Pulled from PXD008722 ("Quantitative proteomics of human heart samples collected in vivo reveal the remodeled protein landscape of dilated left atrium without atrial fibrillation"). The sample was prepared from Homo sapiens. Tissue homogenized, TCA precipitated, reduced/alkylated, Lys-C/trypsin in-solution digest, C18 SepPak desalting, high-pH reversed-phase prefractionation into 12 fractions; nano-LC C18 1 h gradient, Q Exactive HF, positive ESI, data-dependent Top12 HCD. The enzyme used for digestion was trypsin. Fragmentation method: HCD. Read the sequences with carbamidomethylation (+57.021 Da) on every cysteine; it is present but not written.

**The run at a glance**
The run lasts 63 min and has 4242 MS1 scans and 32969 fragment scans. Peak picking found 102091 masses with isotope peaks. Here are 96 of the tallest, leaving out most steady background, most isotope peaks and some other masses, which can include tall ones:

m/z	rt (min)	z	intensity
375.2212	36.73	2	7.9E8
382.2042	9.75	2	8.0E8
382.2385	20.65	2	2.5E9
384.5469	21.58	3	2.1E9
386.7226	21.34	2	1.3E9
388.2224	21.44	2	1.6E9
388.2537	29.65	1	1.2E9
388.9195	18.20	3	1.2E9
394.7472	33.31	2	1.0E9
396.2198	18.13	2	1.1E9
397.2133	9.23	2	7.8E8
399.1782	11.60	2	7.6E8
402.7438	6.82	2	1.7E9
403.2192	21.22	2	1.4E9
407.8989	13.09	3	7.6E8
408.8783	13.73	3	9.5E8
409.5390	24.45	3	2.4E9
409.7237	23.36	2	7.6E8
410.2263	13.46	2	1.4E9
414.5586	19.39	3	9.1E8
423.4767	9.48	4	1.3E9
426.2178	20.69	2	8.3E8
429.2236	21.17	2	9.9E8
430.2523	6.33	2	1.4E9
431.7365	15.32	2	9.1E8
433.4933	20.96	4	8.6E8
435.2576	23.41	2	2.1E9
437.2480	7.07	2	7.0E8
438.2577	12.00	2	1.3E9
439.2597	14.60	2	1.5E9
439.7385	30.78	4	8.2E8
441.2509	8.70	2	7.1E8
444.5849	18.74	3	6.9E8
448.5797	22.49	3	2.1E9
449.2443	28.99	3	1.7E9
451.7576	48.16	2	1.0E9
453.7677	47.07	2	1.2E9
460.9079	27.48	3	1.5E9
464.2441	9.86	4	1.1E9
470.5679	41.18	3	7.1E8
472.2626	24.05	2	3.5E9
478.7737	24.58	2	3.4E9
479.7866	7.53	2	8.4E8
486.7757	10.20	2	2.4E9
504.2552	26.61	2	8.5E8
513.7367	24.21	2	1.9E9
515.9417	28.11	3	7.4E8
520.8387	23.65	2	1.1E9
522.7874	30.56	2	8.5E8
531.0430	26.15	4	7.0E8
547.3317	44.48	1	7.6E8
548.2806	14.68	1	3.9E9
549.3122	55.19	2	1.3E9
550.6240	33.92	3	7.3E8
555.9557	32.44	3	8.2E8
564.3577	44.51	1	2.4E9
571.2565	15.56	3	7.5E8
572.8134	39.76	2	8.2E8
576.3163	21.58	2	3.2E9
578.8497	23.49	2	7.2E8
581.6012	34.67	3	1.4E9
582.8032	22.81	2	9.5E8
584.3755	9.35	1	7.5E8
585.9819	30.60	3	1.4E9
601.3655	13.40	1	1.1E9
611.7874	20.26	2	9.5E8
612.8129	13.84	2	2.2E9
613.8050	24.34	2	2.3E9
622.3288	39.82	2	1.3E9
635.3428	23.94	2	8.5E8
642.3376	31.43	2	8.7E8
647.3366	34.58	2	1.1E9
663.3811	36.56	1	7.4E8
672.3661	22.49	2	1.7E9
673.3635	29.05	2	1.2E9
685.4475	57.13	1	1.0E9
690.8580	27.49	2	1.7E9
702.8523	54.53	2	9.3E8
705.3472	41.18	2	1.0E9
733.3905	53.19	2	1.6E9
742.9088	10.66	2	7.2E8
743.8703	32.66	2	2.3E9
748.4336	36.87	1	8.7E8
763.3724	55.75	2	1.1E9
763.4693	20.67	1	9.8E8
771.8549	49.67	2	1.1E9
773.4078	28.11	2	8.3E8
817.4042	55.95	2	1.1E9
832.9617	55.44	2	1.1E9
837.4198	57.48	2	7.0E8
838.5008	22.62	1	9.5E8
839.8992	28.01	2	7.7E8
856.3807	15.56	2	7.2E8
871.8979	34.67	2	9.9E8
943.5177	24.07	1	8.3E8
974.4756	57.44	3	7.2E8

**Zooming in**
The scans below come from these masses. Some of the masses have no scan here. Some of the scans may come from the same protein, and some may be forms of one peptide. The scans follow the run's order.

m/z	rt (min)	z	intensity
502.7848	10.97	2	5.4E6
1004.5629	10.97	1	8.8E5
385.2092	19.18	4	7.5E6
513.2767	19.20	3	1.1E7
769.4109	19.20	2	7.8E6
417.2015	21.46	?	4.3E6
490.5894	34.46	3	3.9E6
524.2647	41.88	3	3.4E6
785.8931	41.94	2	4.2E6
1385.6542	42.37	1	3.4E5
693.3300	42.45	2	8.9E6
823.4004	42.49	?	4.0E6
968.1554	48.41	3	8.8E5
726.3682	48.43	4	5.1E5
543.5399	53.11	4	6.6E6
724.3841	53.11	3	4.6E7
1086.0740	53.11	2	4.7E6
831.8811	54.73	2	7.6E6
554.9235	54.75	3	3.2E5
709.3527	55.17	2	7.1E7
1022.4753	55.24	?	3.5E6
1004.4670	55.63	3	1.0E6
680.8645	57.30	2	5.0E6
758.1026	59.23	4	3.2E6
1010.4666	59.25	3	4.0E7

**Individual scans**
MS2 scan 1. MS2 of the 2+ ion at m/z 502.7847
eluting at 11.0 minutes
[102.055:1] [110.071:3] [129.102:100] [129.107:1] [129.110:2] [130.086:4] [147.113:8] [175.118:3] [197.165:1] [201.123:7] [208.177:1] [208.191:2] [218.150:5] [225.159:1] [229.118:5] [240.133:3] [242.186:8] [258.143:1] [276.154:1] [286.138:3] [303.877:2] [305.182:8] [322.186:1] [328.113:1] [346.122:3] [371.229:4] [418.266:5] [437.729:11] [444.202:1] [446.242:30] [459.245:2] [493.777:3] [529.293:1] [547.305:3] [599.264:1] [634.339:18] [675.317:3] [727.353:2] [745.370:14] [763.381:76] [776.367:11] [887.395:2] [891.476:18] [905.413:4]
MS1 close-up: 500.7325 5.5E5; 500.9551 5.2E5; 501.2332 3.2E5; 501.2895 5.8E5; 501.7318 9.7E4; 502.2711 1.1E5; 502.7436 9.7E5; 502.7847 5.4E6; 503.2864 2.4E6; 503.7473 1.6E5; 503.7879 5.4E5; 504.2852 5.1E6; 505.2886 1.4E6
Candidates:
- IKQ(+0.98)SELSAK, 99%
Source protein: Apolipoprotein C-I (APOC1, P02654)
Assigned peaks:
m/z 147.113: y1+
m/z 218.150: y2+
m/z 305.182: y3+
m/z 418.266: y4+
m/z 547.305: y5+
m/z 634.339: y6+
m/z 763.381: y7+
m/z 891.476: y8+
m/z 446.242: y8++
m/z 242.186: b2+
m/z 371.229: b3+
m/z 129.102: y1-H2O+
m/z 130.086: y1-NH3+
m/z 201.123: y2-NH3+
m/z 529.293: y5-H2O+
m/z 745.370: y7-H2O+
m/z 437.729: y8-NH3++
m/z 225.159: b2-NH3+
m/z 493.777: parent-H2O++
m/z 258.143: int. KQ(+0.98)
m/z 328.113: int. Q(+0.98)SE-H2O
m/z 346.122: int. Q(+0.98)SE
m/z 102.055: immonium E

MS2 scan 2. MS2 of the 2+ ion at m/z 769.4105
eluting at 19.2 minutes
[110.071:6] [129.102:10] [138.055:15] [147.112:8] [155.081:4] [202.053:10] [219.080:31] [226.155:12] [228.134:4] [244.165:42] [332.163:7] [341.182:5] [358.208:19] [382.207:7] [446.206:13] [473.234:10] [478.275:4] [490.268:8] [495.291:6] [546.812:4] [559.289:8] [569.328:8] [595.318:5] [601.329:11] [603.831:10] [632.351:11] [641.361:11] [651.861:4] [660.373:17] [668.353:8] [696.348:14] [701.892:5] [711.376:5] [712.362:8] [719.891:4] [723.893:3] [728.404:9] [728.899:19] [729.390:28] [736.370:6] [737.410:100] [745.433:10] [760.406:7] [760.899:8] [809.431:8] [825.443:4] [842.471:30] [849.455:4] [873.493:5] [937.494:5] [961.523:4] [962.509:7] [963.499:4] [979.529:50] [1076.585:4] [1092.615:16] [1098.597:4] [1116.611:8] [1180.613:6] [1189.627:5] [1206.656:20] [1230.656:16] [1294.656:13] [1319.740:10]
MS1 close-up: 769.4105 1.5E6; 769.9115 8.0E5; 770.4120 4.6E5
Candidates:
- AM(+15.99)INLHIQKDNPK, 99%
Source protein: CDGSH iron-sulfur domain-containing protein 1 (CISD1, Q9NZ45)
Assigned peaks:
m/z 147.112: y1+
m/z 244.165: y2+
m/z 358.208: y3+
m/z 473.234: y4+
m/z 601.329: y5+
m/z 729.390: y6+
m/z 842.471: y7+
m/z 979.529: y8+
m/z 490.268: y8++
m/z 1092.615: y9+
m/z 546.812: y9++
m/z 1206.656: y10+
m/z 603.831: y10++
m/z 1319.740: y11+
m/z 660.373: y11++
m/z 219.080: b2+
m/z 332.163: b3+
m/z 446.206: b4+
m/z 559.289: b5+
m/z 696.348: b6+
m/z 809.431: b7+
m/z 937.494: b8+
m/z 1180.613: b10+
m/z 1294.656: b11+
m/z 129.102: y1-H2O+
m/z 226.155: y2-H2O+
m/z 341.182: y3-NH3+
m/z 711.376: y6-H2O+
m/z 712.362: y6-NH3+
m/z 825.443: y7-NH3+
m/z 961.523: y8-H2O+
m/z 962.509: y8-NH3+
m/z 1189.627: y10-NH3+
m/z 595.318: y10-NH3++
m/z 651.861: y11-NH3++
m/z 155.081: b2-CH4SO+
m/z 382.207: b4-CH4SO+
m/z 495.291: b5-CH4SO+
m/z 632.351: b6-CH4SO+
m/z 745.433: b7-CH4SO+
m/z 873.493: b8-CH4SO+
m/z 1116.611: b10-CH4SO+
m/z 1230.656: b11-CH4SO+
m/z 668.353: a6+
m/z 737.410: parent-CH4SO++
m/z 760.406: parent-H2O++
m/z 760.899: parent-NH3++
m/z 228.134: int. IN
m/z 478.275: int. INLH
m/z 110.071: immonium H

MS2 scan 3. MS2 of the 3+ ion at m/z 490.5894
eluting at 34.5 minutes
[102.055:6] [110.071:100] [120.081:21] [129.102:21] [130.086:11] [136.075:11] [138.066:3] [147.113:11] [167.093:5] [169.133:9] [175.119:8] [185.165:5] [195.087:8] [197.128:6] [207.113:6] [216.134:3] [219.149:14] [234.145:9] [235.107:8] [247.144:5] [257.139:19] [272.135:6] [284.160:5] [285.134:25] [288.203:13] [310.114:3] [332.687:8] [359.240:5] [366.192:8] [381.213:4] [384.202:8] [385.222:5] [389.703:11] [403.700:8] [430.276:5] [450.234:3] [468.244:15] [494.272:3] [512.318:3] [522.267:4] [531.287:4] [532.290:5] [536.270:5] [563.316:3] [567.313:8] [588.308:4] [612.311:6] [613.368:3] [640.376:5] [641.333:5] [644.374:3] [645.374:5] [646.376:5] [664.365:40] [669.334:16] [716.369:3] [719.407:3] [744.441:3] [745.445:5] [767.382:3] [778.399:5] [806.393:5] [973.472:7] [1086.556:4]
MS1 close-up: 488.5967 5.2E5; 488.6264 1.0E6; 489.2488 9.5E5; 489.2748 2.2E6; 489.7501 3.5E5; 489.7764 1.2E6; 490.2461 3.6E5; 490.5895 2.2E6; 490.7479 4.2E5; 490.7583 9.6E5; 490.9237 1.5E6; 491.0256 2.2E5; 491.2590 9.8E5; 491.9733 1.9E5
Candidates:
- HFVIDGHPVSFSK, 99%
Source protein: Laminin subunit alpha-4 (LAMA4, Q16363)
Assigned peaks:
m/z 147.113: y1+
m/z 234.145: y2+
m/z 381.213: y3+
m/z 468.244: y4+
m/z 567.313: y5+
m/z 284.160: y5++
m/z 664.365: y6+
m/z 332.687: y6++
m/z 973.472: y9+
m/z 1086.556: y10+
m/z 285.134: b2+
m/z 384.202: b3+
m/z 612.311: b5+
m/z 669.334: b6+
m/z 806.393: b7+
m/z 403.700: b7++
m/z 129.102: y1-H2O+
m/z 130.086: y1-NH3+
m/z 216.134: y2-H2O+
m/z 450.234: y4-H2O+
m/z 366.192: b3-H2O+
m/z 536.270: b10-H2O++
m/z 257.139: a2+
m/z 778.399: a7+
m/z 167.093: int. GH-CO
m/z 169.133: int. PV-CO
m/z 195.087: int. GH
m/z 197.128: int. PV
m/z 207.113: int. SF-CO
m/z 219.149: int. FV-CO
m/z 235.107: int. SF
m/z 247.144: int. FV
m/z 310.114: int. DGH
m/z 110.071: immonium H
m/z 120.081: immonium F

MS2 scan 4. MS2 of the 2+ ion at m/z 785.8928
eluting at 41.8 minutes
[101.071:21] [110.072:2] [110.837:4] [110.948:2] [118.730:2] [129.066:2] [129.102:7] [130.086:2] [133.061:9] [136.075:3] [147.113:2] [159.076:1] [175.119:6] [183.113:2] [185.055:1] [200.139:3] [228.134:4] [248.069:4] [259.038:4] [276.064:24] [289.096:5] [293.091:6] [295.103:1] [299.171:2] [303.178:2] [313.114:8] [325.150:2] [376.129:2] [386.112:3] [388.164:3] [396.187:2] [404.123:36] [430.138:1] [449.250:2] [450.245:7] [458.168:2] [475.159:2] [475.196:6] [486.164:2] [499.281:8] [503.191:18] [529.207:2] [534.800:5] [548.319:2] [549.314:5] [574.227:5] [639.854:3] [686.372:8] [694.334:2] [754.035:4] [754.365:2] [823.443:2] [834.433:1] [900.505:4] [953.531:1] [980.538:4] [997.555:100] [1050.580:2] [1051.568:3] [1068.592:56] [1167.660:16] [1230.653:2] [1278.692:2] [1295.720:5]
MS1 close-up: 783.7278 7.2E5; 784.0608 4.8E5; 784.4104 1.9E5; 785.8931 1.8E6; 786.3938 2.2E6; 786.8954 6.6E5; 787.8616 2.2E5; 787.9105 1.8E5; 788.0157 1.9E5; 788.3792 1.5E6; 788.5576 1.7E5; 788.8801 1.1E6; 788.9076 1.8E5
Candidates:
- DCQVAPLTHVFQR, 99%
Source protein: Tripartite motif-containing protein 55 (TRIM55, Q9BYV6)
Assigned peaks:
m/z 175.119: y1+
m/z 303.178: y2+
m/z 450.245: y3+
m/z 549.314: y4+
m/z 686.372: y5+
m/z 900.505: y7+
m/z 997.555: y8+
m/z 499.281: y8++
m/z 1068.592: y9+
m/z 534.800: y9++
m/z 1167.660: y10+
m/z 1295.720: y11+
m/z 276.064: b2+
m/z 404.123: b3+
m/z 503.191: b4+
m/z 574.227: b5+
m/z 980.538: y8-NH3+
m/z 1050.580: y9-H2O+
m/z 1051.568: y9-NH3+
m/z 1278.692: y11-NH3+
m/z 639.854: y11-NH3++
m/z 386.112: b3-H2O+
m/z 486.164: b4-NH3+
m/z 248.069: a2+
m/z 376.129: a3+
m/z 475.196: a4+
m/z 200.139: int. QV-CO
m/z 228.134: int. QV
m/z 289.096: int. CQ
m/z 299.171: int. QVA
m/z 388.164: int. CQV
m/z 449.250: int. PLTH
m/z 548.319: int. PLTHV
m/z 101.071: immonium Q
m/z 110.072: immonium H

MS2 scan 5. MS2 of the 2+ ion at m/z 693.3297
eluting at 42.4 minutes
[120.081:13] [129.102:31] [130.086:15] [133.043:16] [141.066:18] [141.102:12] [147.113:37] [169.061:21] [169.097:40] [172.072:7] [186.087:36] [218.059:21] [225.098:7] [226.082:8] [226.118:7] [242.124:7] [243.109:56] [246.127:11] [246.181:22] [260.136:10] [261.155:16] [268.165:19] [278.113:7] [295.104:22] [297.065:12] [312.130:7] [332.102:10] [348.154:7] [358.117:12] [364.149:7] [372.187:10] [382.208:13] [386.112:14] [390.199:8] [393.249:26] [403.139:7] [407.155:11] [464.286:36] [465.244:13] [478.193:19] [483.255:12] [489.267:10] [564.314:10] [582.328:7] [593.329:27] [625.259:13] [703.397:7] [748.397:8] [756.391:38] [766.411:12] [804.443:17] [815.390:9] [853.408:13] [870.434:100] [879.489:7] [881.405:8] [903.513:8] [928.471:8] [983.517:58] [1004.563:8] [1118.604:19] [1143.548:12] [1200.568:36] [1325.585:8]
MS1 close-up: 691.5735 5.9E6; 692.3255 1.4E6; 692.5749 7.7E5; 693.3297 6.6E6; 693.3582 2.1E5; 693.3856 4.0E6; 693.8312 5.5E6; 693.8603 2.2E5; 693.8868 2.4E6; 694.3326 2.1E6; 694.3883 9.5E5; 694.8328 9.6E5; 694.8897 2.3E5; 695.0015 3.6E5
Candidates:
- ANGCINYEAFVK, 99%
Source protein: Myosin light chain 4 (MYL4, P12829)
Assigned peaks:
m/z 147.113: y1+
m/z 246.181: y2+
m/z 393.249: y3+
m/z 464.286: y4+
m/z 593.329: y5+
m/z 756.391: y6+
m/z 870.434: y7+
m/z 983.517: y8+
m/z 1143.548: y9+
m/z 1200.568: y10+
m/z 186.087: b2+
m/z 243.109: b3+
m/z 403.139: b4+
m/z 129.102: y1-H2O+
m/z 130.086: y1-NH3+
m/z 853.408: y7-NH3+
m/z 483.255: y8-H2O++
m/z 169.061: b2-NH3+
m/z 225.098: b3-H2O+
m/z 226.082: b3-NH3+
m/z 386.112: b4-NH3+
m/z 172.072: int. NG
m/z 218.059: int. GC
m/z 278.113: int. NY
m/z 332.102: int. NGC
m/z 348.154: int. EAF
m/z 364.149: int. YEA
m/z 407.155: int. NYE
m/z 478.193: int. NYEA
m/z 120.081: immonium F
m/z 133.043: immonium C(cam)

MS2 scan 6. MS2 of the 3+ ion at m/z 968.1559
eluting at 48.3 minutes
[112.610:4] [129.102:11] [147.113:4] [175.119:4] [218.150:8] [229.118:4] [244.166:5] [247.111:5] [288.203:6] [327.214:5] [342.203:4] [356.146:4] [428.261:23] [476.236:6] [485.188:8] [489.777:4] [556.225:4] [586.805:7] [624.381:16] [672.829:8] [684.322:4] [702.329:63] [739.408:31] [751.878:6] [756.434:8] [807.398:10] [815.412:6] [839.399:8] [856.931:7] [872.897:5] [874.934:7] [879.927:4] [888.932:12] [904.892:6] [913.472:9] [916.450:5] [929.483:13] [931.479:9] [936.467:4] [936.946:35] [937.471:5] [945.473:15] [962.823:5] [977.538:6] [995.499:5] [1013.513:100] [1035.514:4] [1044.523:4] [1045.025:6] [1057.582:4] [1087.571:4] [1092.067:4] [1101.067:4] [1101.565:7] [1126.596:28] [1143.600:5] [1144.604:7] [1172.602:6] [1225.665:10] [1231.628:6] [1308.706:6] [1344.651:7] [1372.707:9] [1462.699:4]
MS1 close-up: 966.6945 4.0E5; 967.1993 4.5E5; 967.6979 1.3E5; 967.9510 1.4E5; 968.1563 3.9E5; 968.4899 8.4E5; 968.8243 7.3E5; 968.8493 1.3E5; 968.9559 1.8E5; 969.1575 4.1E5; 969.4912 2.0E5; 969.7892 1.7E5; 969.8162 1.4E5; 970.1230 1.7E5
Candidates:
- RVATPVDW(+3.99)KDGDSVM(+15.99)VLPTIPEEEAK, 90%
Source protein: Peroxiredoxin-6 (PRDX6, P30041)
Assigned peaks:
m/z 147.113: y1+
m/z 218.150: y2+
m/z 476.236: y4+
m/z 702.329: y6+
m/z 815.412: y7+
m/z 1013.513: y9+
m/z 1126.596: y10+
m/z 1225.665: y11+
m/z 1372.707: y12+
m/z 327.214: b3+
m/z 428.261: b4+
m/z 624.381: b6+
m/z 739.408: b7+
m/z 929.483: b8+
m/z 1057.582: b9+
m/z 1172.602: b10+
m/z 586.805: b10++
m/z 1344.651: b12+
m/z 672.829: b12++
m/z 839.399: b15++
m/z 888.932: b16++
m/z 945.473: b17++
m/z 1044.523: b19++
m/z 1101.067: b20++
m/z 129.102: y1-H2O+
m/z 684.322: y6-H2O+
m/z 995.499: y9-H2O+
m/z 1308.706: y12-CH4SO+
m/z 879.927: b16-H2O++
m/z 936.467: b17-H2O++
m/z 1035.514: b19-H2O++
m/z 1092.067: b20-H2O++
m/z 1144.604: a10+
m/z 247.111: int. VM(+15.99)
m/z 356.146: int. PEE
m/z 485.188: int. PEEE
m/z 556.225: int. PEEEA
m/z 1045.025: b19++ 13C
m/z 1101.565: b20++ 13C

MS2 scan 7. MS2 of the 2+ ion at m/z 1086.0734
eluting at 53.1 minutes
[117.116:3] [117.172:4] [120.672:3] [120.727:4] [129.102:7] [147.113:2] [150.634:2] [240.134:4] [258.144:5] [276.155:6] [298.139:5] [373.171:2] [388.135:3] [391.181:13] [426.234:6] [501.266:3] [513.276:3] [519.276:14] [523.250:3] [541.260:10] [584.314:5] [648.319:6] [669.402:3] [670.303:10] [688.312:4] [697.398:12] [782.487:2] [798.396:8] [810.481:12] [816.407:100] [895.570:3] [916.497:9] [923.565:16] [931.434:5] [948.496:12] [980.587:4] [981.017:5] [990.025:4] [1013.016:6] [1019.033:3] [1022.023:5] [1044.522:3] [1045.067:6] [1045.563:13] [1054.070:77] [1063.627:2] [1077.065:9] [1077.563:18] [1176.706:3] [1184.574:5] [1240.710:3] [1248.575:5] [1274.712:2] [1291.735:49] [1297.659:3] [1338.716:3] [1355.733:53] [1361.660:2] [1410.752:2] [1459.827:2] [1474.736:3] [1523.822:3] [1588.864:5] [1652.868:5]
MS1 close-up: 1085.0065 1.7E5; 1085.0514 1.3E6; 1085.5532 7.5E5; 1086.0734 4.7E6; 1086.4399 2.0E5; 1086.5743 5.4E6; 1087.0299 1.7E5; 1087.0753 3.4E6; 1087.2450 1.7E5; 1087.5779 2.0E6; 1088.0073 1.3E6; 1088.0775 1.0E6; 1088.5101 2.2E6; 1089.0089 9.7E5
Candidates:
- NRELAILLGM(+15.99)LDPAEKDEK, 99%
Source protein: Peroxiredoxin-6 (PRDX6, P30041)
Assigned peaks:
m/z 147.113: y1+
m/z 276.155: y2+
m/z 391.181: y3+
m/z 519.276: y4+
m/z 648.319: y5+
m/z 816.407: y7+
m/z 931.434: y8+
m/z 1044.522: y9+
m/z 1248.575: y11+
m/z 1361.660: y12+
m/z 1474.736: y13+
m/z 513.276: b4+
m/z 584.314: b5+
m/z 697.398: b6+
m/z 810.481: b7+
m/z 923.565: b8+
m/z 980.587: b9+
m/z 1240.710: b11+
m/z 1355.733: b12+
m/z 1523.822: b14+
m/z 1652.868: b15+
m/z 948.496: b17++
m/z 1013.016: b18++
m/z 129.102: y1-H2O+
m/z 258.144: y2-H2O+
m/z 373.171: y3-H2O+
m/z 501.266: y4-H2O+
m/z 798.396: y7-H2O+
m/z 1184.574: y11-CH4SO+
m/z 1297.659: y12-CH4SO+
m/z 1410.752: y13-CH4SO+
m/z 1063.627: b10-CH4SO+
m/z 1176.706: b11-CH4SO+
m/z 1291.735: b12-CH4SO+
m/z 1338.716: b12-NH3+
m/z 1459.827: b14-CH4SO+
m/z 1588.864: b15-CH4SO+
m/z 669.402: a6+
m/z 782.487: a7+
m/z 895.570: a8+
m/z 1054.070: parent-CH4SO++
m/z 1077.065: parent-H2O++
m/z 1077.563: parent-NH3++
m/z 298.139: int. PAE
m/z 426.234: int. PAEK
m/z 541.260: int. PAEKD
m/z 670.303: int. PAEKDE

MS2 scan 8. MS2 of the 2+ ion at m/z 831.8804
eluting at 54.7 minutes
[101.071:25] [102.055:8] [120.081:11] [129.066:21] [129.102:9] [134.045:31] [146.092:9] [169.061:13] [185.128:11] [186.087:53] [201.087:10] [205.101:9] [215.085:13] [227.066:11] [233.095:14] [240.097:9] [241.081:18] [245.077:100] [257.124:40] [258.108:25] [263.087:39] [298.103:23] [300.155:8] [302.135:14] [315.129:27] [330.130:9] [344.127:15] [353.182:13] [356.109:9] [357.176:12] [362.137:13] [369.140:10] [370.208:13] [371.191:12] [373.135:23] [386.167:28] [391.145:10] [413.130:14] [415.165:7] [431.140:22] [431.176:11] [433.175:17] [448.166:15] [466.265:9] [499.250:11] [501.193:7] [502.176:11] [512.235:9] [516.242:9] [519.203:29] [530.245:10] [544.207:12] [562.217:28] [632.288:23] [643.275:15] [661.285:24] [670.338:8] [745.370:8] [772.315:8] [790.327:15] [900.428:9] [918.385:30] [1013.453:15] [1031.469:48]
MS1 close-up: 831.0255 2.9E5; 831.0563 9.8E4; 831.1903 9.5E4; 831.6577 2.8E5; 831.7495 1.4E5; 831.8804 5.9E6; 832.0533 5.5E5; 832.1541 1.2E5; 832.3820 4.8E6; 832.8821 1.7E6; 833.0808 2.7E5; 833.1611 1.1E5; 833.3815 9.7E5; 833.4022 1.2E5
Candidates:
- MTEAEVEQLLAGQED, 99%
Source protein: Myosin light chain 4 (MYL4, P12829)
Assigned peaks:
m/z 134.045: y1+
m/z 263.087: y2+
m/z 391.145: y3+
m/z 448.166: y4+
m/z 519.203: y5+
m/z 632.288: y6+
m/z 745.370: y7+
m/z 233.095: b2+
m/z 362.137: b3+
m/z 433.175: b4+
m/z 562.217: b5+
m/z 661.285: b6+
m/z 790.327: b7+
m/z 918.385: b8+
m/z 1031.469: b9+
m/z 245.077: y2-H2O+
m/z 373.135: y3-H2O+
m/z 431.140: y4-NH3+
m/z 501.193: y5-H2O+
m/z 502.176: y5-NH3+
m/z 215.085: b2-H2O+
m/z 344.127: b3-H2O+
m/z 415.165: b4-H2O+
m/z 544.207: b5-H2O+
m/z 643.275: b6-H2O+
m/z 772.315: b7-H2O+
m/z 1013.453: b9-H2O+
m/z 205.101: a2+
m/z 129.066: int. AG
m/z 185.128: int. LA
m/z 186.087: int. GQ
m/z 201.087: int. EA
m/z 240.097: int. EQ-H2O
m/z 257.124: int. AGQ
m/z 258.108: int. EQ
m/z 300.155: int. AEV
m/z 302.135: int. TEA
m/z 315.129: int. GQE
m/z 330.130: int. EAE
m/z 353.182: int. EQL-H2O
m/z 357.176: int. VEQ
m/z 370.208: int. LAGQ
m/z 371.191: int. EQL
m/z 386.167: int. AGQE
m/z 431.176: int. TEAE
m/z 101.071: immonium Q
m/z 102.055: immonium E

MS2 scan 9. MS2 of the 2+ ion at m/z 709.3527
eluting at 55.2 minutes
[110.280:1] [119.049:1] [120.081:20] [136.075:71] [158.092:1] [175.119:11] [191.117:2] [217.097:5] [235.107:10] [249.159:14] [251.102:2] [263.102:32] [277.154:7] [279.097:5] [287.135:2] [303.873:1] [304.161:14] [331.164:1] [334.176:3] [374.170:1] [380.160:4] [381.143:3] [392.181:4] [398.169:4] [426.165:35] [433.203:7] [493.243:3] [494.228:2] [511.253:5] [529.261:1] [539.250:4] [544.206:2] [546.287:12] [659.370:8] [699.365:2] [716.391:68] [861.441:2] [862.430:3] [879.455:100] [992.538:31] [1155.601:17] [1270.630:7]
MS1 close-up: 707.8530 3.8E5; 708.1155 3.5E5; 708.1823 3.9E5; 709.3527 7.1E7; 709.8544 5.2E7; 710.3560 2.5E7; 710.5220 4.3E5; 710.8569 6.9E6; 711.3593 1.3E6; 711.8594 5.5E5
Candidates:
- FDYLYGILEER, 99%
Source protein: Tripartite motif-containing protein 55 (TRIM55, Q9BYV6)
Assigned peaks:
m/z 175.119: y1+
m/z 304.161: y2+
m/z 433.203: y3+
m/z 546.287: y4+
m/z 659.370: y5+
m/z 716.391: y6+
m/z 879.455: y7+
m/z 992.538: y8+
m/z 1155.601: y9+
m/z 1270.630: y10+
m/z 263.102: b2+
m/z 426.165: b3+
m/z 539.250: b4+
m/z 158.092: y1-NH3+
m/z 287.135: y2-NH3+
m/z 529.261: y4-NH3+
m/z 699.365: y6-NH3+
m/z 861.441: y7-H2O+
m/z 862.430: y7-NH3+
m/z 235.107: a2+
m/z 398.169: a3+
m/z 511.253: a4+
m/z 249.159: int. YL-CO
m/z 251.102: int. DY-CO
m/z 277.154: int. YL
m/z 279.097: int. DY
m/z 334.176: int. LYG
m/z 392.181: int. DYL
m/z 120.081: immonium F
m/z 136.075: immonium Y

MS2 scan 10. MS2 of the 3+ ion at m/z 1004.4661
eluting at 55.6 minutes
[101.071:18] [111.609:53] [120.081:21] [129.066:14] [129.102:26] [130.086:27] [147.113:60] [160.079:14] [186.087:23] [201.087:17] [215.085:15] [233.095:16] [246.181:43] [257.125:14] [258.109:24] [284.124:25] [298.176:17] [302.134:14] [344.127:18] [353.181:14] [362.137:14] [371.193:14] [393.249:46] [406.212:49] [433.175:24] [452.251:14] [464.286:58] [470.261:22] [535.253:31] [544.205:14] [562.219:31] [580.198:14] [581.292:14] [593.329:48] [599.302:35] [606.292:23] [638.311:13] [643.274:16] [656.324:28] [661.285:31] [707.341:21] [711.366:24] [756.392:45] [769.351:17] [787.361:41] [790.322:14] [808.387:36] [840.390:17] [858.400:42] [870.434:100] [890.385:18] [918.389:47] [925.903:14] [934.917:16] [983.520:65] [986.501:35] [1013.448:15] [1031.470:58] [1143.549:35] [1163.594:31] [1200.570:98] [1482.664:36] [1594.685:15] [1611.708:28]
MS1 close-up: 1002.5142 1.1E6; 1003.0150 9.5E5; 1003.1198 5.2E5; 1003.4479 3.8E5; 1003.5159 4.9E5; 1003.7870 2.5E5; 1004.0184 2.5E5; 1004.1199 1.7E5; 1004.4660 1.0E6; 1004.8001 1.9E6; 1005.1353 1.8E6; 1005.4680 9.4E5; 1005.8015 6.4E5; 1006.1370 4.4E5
Relative to scan 8, this peptide measures about 1348.63 Da heavier. The peaks in common include scan 8's b2+, b3+, b4+, b5+, b6+, b7+, b8+ and b9+. Moved by the same mass: scan 8's y1+ to 1482.664 (y13+ here), y2+ to 1611.708 (y14+ here).
Candidates:
- MTEAEVEQLLAGQED(-18.01)ANGCINYEAFVK, 85%
Source protein: Myosin light chain 4 (MYL4, P12829)
Assigned peaks:
m/z 147.113: y1+
m/z 246.181: y2+
m/z 393.249: y3+
m/z 464.286: y4+
m/z 593.329: y5+
m/z 756.392: y6+
m/z 870.434: y7+
m/z 983.520: y8+
m/z 1143.549: y9+
m/z 1200.570: y10+
m/z 1482.664: y13+
m/z 1611.708: y14+
m/z 233.095: b2+
m/z 362.137: b3+
m/z 433.175: b4+
m/z 562.219: b5+
m/z 661.285: b6+
m/z 790.322: b7+
m/z 918.389: b8+
m/z 1031.470: b9+
m/z 129.102: y1-H2O+
m/z 130.086: y1-NH3+
m/z 1594.685: y14-NH3+
m/z 890.385: y16-NH3++
m/z 925.903: y17-NH3++
m/z 215.085: b2-H2O+
m/z 344.127: b3-H2O+
m/z 544.205: b5-H2O+
m/z 643.274: b6-H2O+
m/z 129.066: int. AG
m/z 186.087: int. GQ
m/z 201.087: int. EA
m/z 257.125: int. AGQ
m/z 258.109: int. EQ
m/z 284.124: int. TEA-H2O
m/z 302.134: int. TEA
m/z 353.181: int. EQL-H2O
m/z 371.193: int. EQL
m/z 470.261: int. VEQL
m/z 101.071: immonium Q
m/z 120.081: immonium F

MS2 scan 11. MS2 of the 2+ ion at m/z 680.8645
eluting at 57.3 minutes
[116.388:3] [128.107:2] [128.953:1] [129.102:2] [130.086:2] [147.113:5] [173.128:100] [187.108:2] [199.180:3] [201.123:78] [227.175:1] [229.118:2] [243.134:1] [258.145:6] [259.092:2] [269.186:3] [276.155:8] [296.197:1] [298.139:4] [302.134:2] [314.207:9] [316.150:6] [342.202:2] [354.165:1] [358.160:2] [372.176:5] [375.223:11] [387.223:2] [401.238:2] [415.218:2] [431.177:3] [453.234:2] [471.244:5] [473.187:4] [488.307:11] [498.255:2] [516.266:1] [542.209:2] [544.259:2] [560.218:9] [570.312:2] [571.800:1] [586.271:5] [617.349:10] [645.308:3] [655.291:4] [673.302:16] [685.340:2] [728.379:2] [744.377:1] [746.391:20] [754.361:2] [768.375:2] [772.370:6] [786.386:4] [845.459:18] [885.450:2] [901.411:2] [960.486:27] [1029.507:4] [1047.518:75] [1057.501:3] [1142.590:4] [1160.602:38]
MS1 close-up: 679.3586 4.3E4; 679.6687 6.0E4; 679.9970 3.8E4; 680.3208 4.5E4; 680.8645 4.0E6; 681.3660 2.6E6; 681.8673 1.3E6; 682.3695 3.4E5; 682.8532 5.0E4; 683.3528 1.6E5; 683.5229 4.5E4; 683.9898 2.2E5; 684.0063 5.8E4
Candidates:
- SLLSDVEELVEK, 99%
Source protein: Laminin subunit alpha-4 (LAMA4, Q16363)
Assigned peaks:
m/z 147.113: y1+
m/z 276.155: y2+
m/z 375.223: y3+
m/z 488.307: y4+
m/z 617.349: y5+
m/z 746.391: y6+
m/z 845.459: y7+
m/z 960.486: y8+
m/z 1047.518: y9+
m/z 1160.602: y10+
m/z 201.123: b2+
m/z 314.207: b3+
m/z 401.238: b4+
m/z 516.266: b5+
m/z 744.377: b7+
m/z 129.102: y1-H2O+
m/z 130.086: y1-NH3+
m/z 258.145: y2-H2O+
m/z 728.379: y6-H2O+
m/z 1029.507: y9-H2O+
m/z 1142.590: y10-H2O+
m/z 571.800: y10-H2O++
m/z 296.197: b3-H2O+
m/z 498.255: b5-H2O+
m/z 173.128: a2+
m/z 199.180: int. LL-CO
m/z 227.175: int. LL
m/z 229.118: int. VE
m/z 243.134: int. EL
m/z 259.092: int. EE
m/z 298.139: int. LSD-H2O
m/z 302.134: int. SDV
m/z 316.150: int. LSD
m/z 342.202: int. ELV
m/z 354.165: int. EEL-H2O
m/z 358.160: int. VEE
m/z 372.176: int. EEL
m/z 415.218: int. LSDV
m/z 431.177: int. SDVE
m/z 471.244: int. VEEL
m/z 473.187: int. DVEE

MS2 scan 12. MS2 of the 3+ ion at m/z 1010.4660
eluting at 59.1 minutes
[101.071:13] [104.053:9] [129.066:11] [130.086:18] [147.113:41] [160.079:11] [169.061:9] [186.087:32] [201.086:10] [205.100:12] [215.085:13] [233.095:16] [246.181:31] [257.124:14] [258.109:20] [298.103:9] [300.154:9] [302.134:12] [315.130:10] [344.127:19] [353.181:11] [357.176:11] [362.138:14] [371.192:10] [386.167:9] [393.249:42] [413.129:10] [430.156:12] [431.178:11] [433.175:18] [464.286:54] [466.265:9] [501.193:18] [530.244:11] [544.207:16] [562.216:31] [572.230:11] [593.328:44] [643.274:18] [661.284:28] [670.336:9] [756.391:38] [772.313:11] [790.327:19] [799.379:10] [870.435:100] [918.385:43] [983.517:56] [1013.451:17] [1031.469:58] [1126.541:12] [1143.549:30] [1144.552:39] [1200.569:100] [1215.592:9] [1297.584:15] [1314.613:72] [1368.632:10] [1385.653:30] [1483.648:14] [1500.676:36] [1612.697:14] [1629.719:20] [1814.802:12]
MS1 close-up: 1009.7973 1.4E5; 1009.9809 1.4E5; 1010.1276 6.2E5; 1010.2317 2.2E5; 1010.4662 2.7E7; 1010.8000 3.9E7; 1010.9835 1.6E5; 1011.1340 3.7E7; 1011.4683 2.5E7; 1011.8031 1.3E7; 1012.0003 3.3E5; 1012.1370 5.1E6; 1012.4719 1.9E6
Relative to scan 10, this peptide measures about 18.00 Da heavier. The peaks in common include scan 10's y3+, y4+, y5+, y6+, y7+, y8+, y9+ and y10+. Shifted by that mass: that scan's y13+ to 1500.676, y14+ to 1629.719.
Candidates:
- MTEAEVEQLLAGQEDANGCINYEAFVK, 99%
Source protein: Myosin light chain 4 (MYL4, P12829)
Assigned peaks:
m/z 147.113: y1+
m/z 246.181: y2+
m/z 393.249: y3+
m/z 464.286: y4+
m/z 593.328: y5+
m/z 756.391: y6+
m/z 870.435: y7+
m/z 983.517: y8+
m/z 1143.549: y9+
m/z 1200.569: y10+
m/z 1314.613: y11+
m/z 1385.653: y12+
m/z 1500.676: y13+
m/z 1629.719: y14+
m/z 1814.802: y16+
m/z 233.095: b2+
m/z 362.138: b3+
m/z 433.175: b4+
m/z 562.216: b5+
m/z 661.284: b6+
m/z 790.327: b7+
m/z 918.385: b8+
m/z 1031.469: b9+
m/z 1144.552: b10+
m/z 1215.592: b11+
m/z 130.086: y1-NH3+
m/z 1297.584: y11-NH3+
m/z 1368.632: y12-NH3+
m/z 1483.648: y13-NH3+
m/z 1612.697: y14-NH3+
m/z 215.085: b2-H2O+
m/z 344.127: b3-H2O+
m/z 544.207: b5-H2O+
m/z 643.274: b6-H2O+
m/z 772.313: b7-H2O+
m/z 1013.451: b9-H2O+
m/z 1126.541: b10-H2O+
m/z 205.100: a2+
m/z 129.066: int. AG
m/z 186.087: int. GQ
m/z 201.086: int. EA
m/z 257.124: int. AGQ
m/z 258.109: int. EQ
m/z 300.154: int. AEV
m/z 302.134: int. TEA
m/z 315.130: int. GQE
m/z 353.181: int. EQL-H2O
m/z 357.176: int. VEQ
m/z 371.192: int. EQL
m/z 386.167: int. AGQE
m/z 430.156: int. GQED
m/z 431.178: int. TEAE
m/z 101.071: immonium Q
m/z 104.053: immonium M

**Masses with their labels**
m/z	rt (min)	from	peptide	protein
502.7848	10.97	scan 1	IKQ(+0.98)SELSAK	APOC1
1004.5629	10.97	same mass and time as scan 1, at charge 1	IKQ(+0.98)SELSAK	APOC1
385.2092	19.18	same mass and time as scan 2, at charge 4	AM(+15.99)INLHIQKDNPK	CISD1
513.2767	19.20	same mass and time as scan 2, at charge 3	AM(+15.99)INLHIQKDNPK	CISD1
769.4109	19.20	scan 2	AM(+15.99)INLHIQKDNPK	CISD1
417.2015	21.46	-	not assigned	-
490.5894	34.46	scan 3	HFVIDGHPVSFSK	LAMA4
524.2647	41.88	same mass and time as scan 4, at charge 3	DCQVAPLTHVFQR	TRIM55
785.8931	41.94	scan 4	DCQVAPLTHVFQR	TRIM55
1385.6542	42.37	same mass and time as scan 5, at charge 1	ANGCINYEAFVK	MYL4
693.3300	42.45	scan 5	ANGCINYEAFVK	MYL4
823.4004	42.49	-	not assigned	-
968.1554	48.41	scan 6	RVATPVDW(+3.99)KDGDSVM(+15.99)VLPTIPEEEAK	PRDX6
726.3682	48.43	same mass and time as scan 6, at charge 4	RVATPVDW(+3.99)KDGDSVM(+15.99)VLPTIPEEEAK	PRDX6
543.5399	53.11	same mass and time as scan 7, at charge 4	NRELAILLGM(+15.99)LDPAEKDEK	PRDX6
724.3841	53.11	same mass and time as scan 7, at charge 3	NRELAILLGM(+15.99)LDPAEKDEK	PRDX6
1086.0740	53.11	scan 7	NRELAILLGM(+15.99)LDPAEKDEK	PRDX6
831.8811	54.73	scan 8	MTEAEVEQLLAGQED	MYL4
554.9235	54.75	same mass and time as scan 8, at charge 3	MTEAEVEQLLAGQED	MYL4
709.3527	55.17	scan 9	FDYLYGILEER	TRIM55
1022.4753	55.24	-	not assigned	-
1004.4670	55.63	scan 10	MTEAEVEQLLAGQED(-18.01)ANGCINYEAFVK	MYL4
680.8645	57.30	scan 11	SLLSDVEELVEK	LAMA4
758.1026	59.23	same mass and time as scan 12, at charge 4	MTEAEVEQLLAGQEDANGCINYEAFVK	MYL4
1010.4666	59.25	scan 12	MTEAEVEQLLAGQEDANGCINYEAFVK	MYL4

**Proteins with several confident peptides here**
- Scans 3 and 11: 2 peptides of Laminin subunit alpha-4 (LAMA4, Q16363). These scans cover residues 348-359 and 1795-1807 of its 1823 residues.
- Scans 4 and 9: 2 peptides of Tripartite motif-containing protein 55 (TRIM55, Q9BYV6). These scans cover residues 155-167 and 215-225 of its 548 residues.
- Scans 5, 8, 10 and 12: 3 peptides of Myosin light chain 4 (MYL4, P12829). These scans cover residues 166-192 of its 197 residues.
- Scans 6 and 7: 2 peptides of Peroxiredoxin-6 (PRDX6, P30041). These scans cover residues 107-125 and 174-199 of its 224 residues.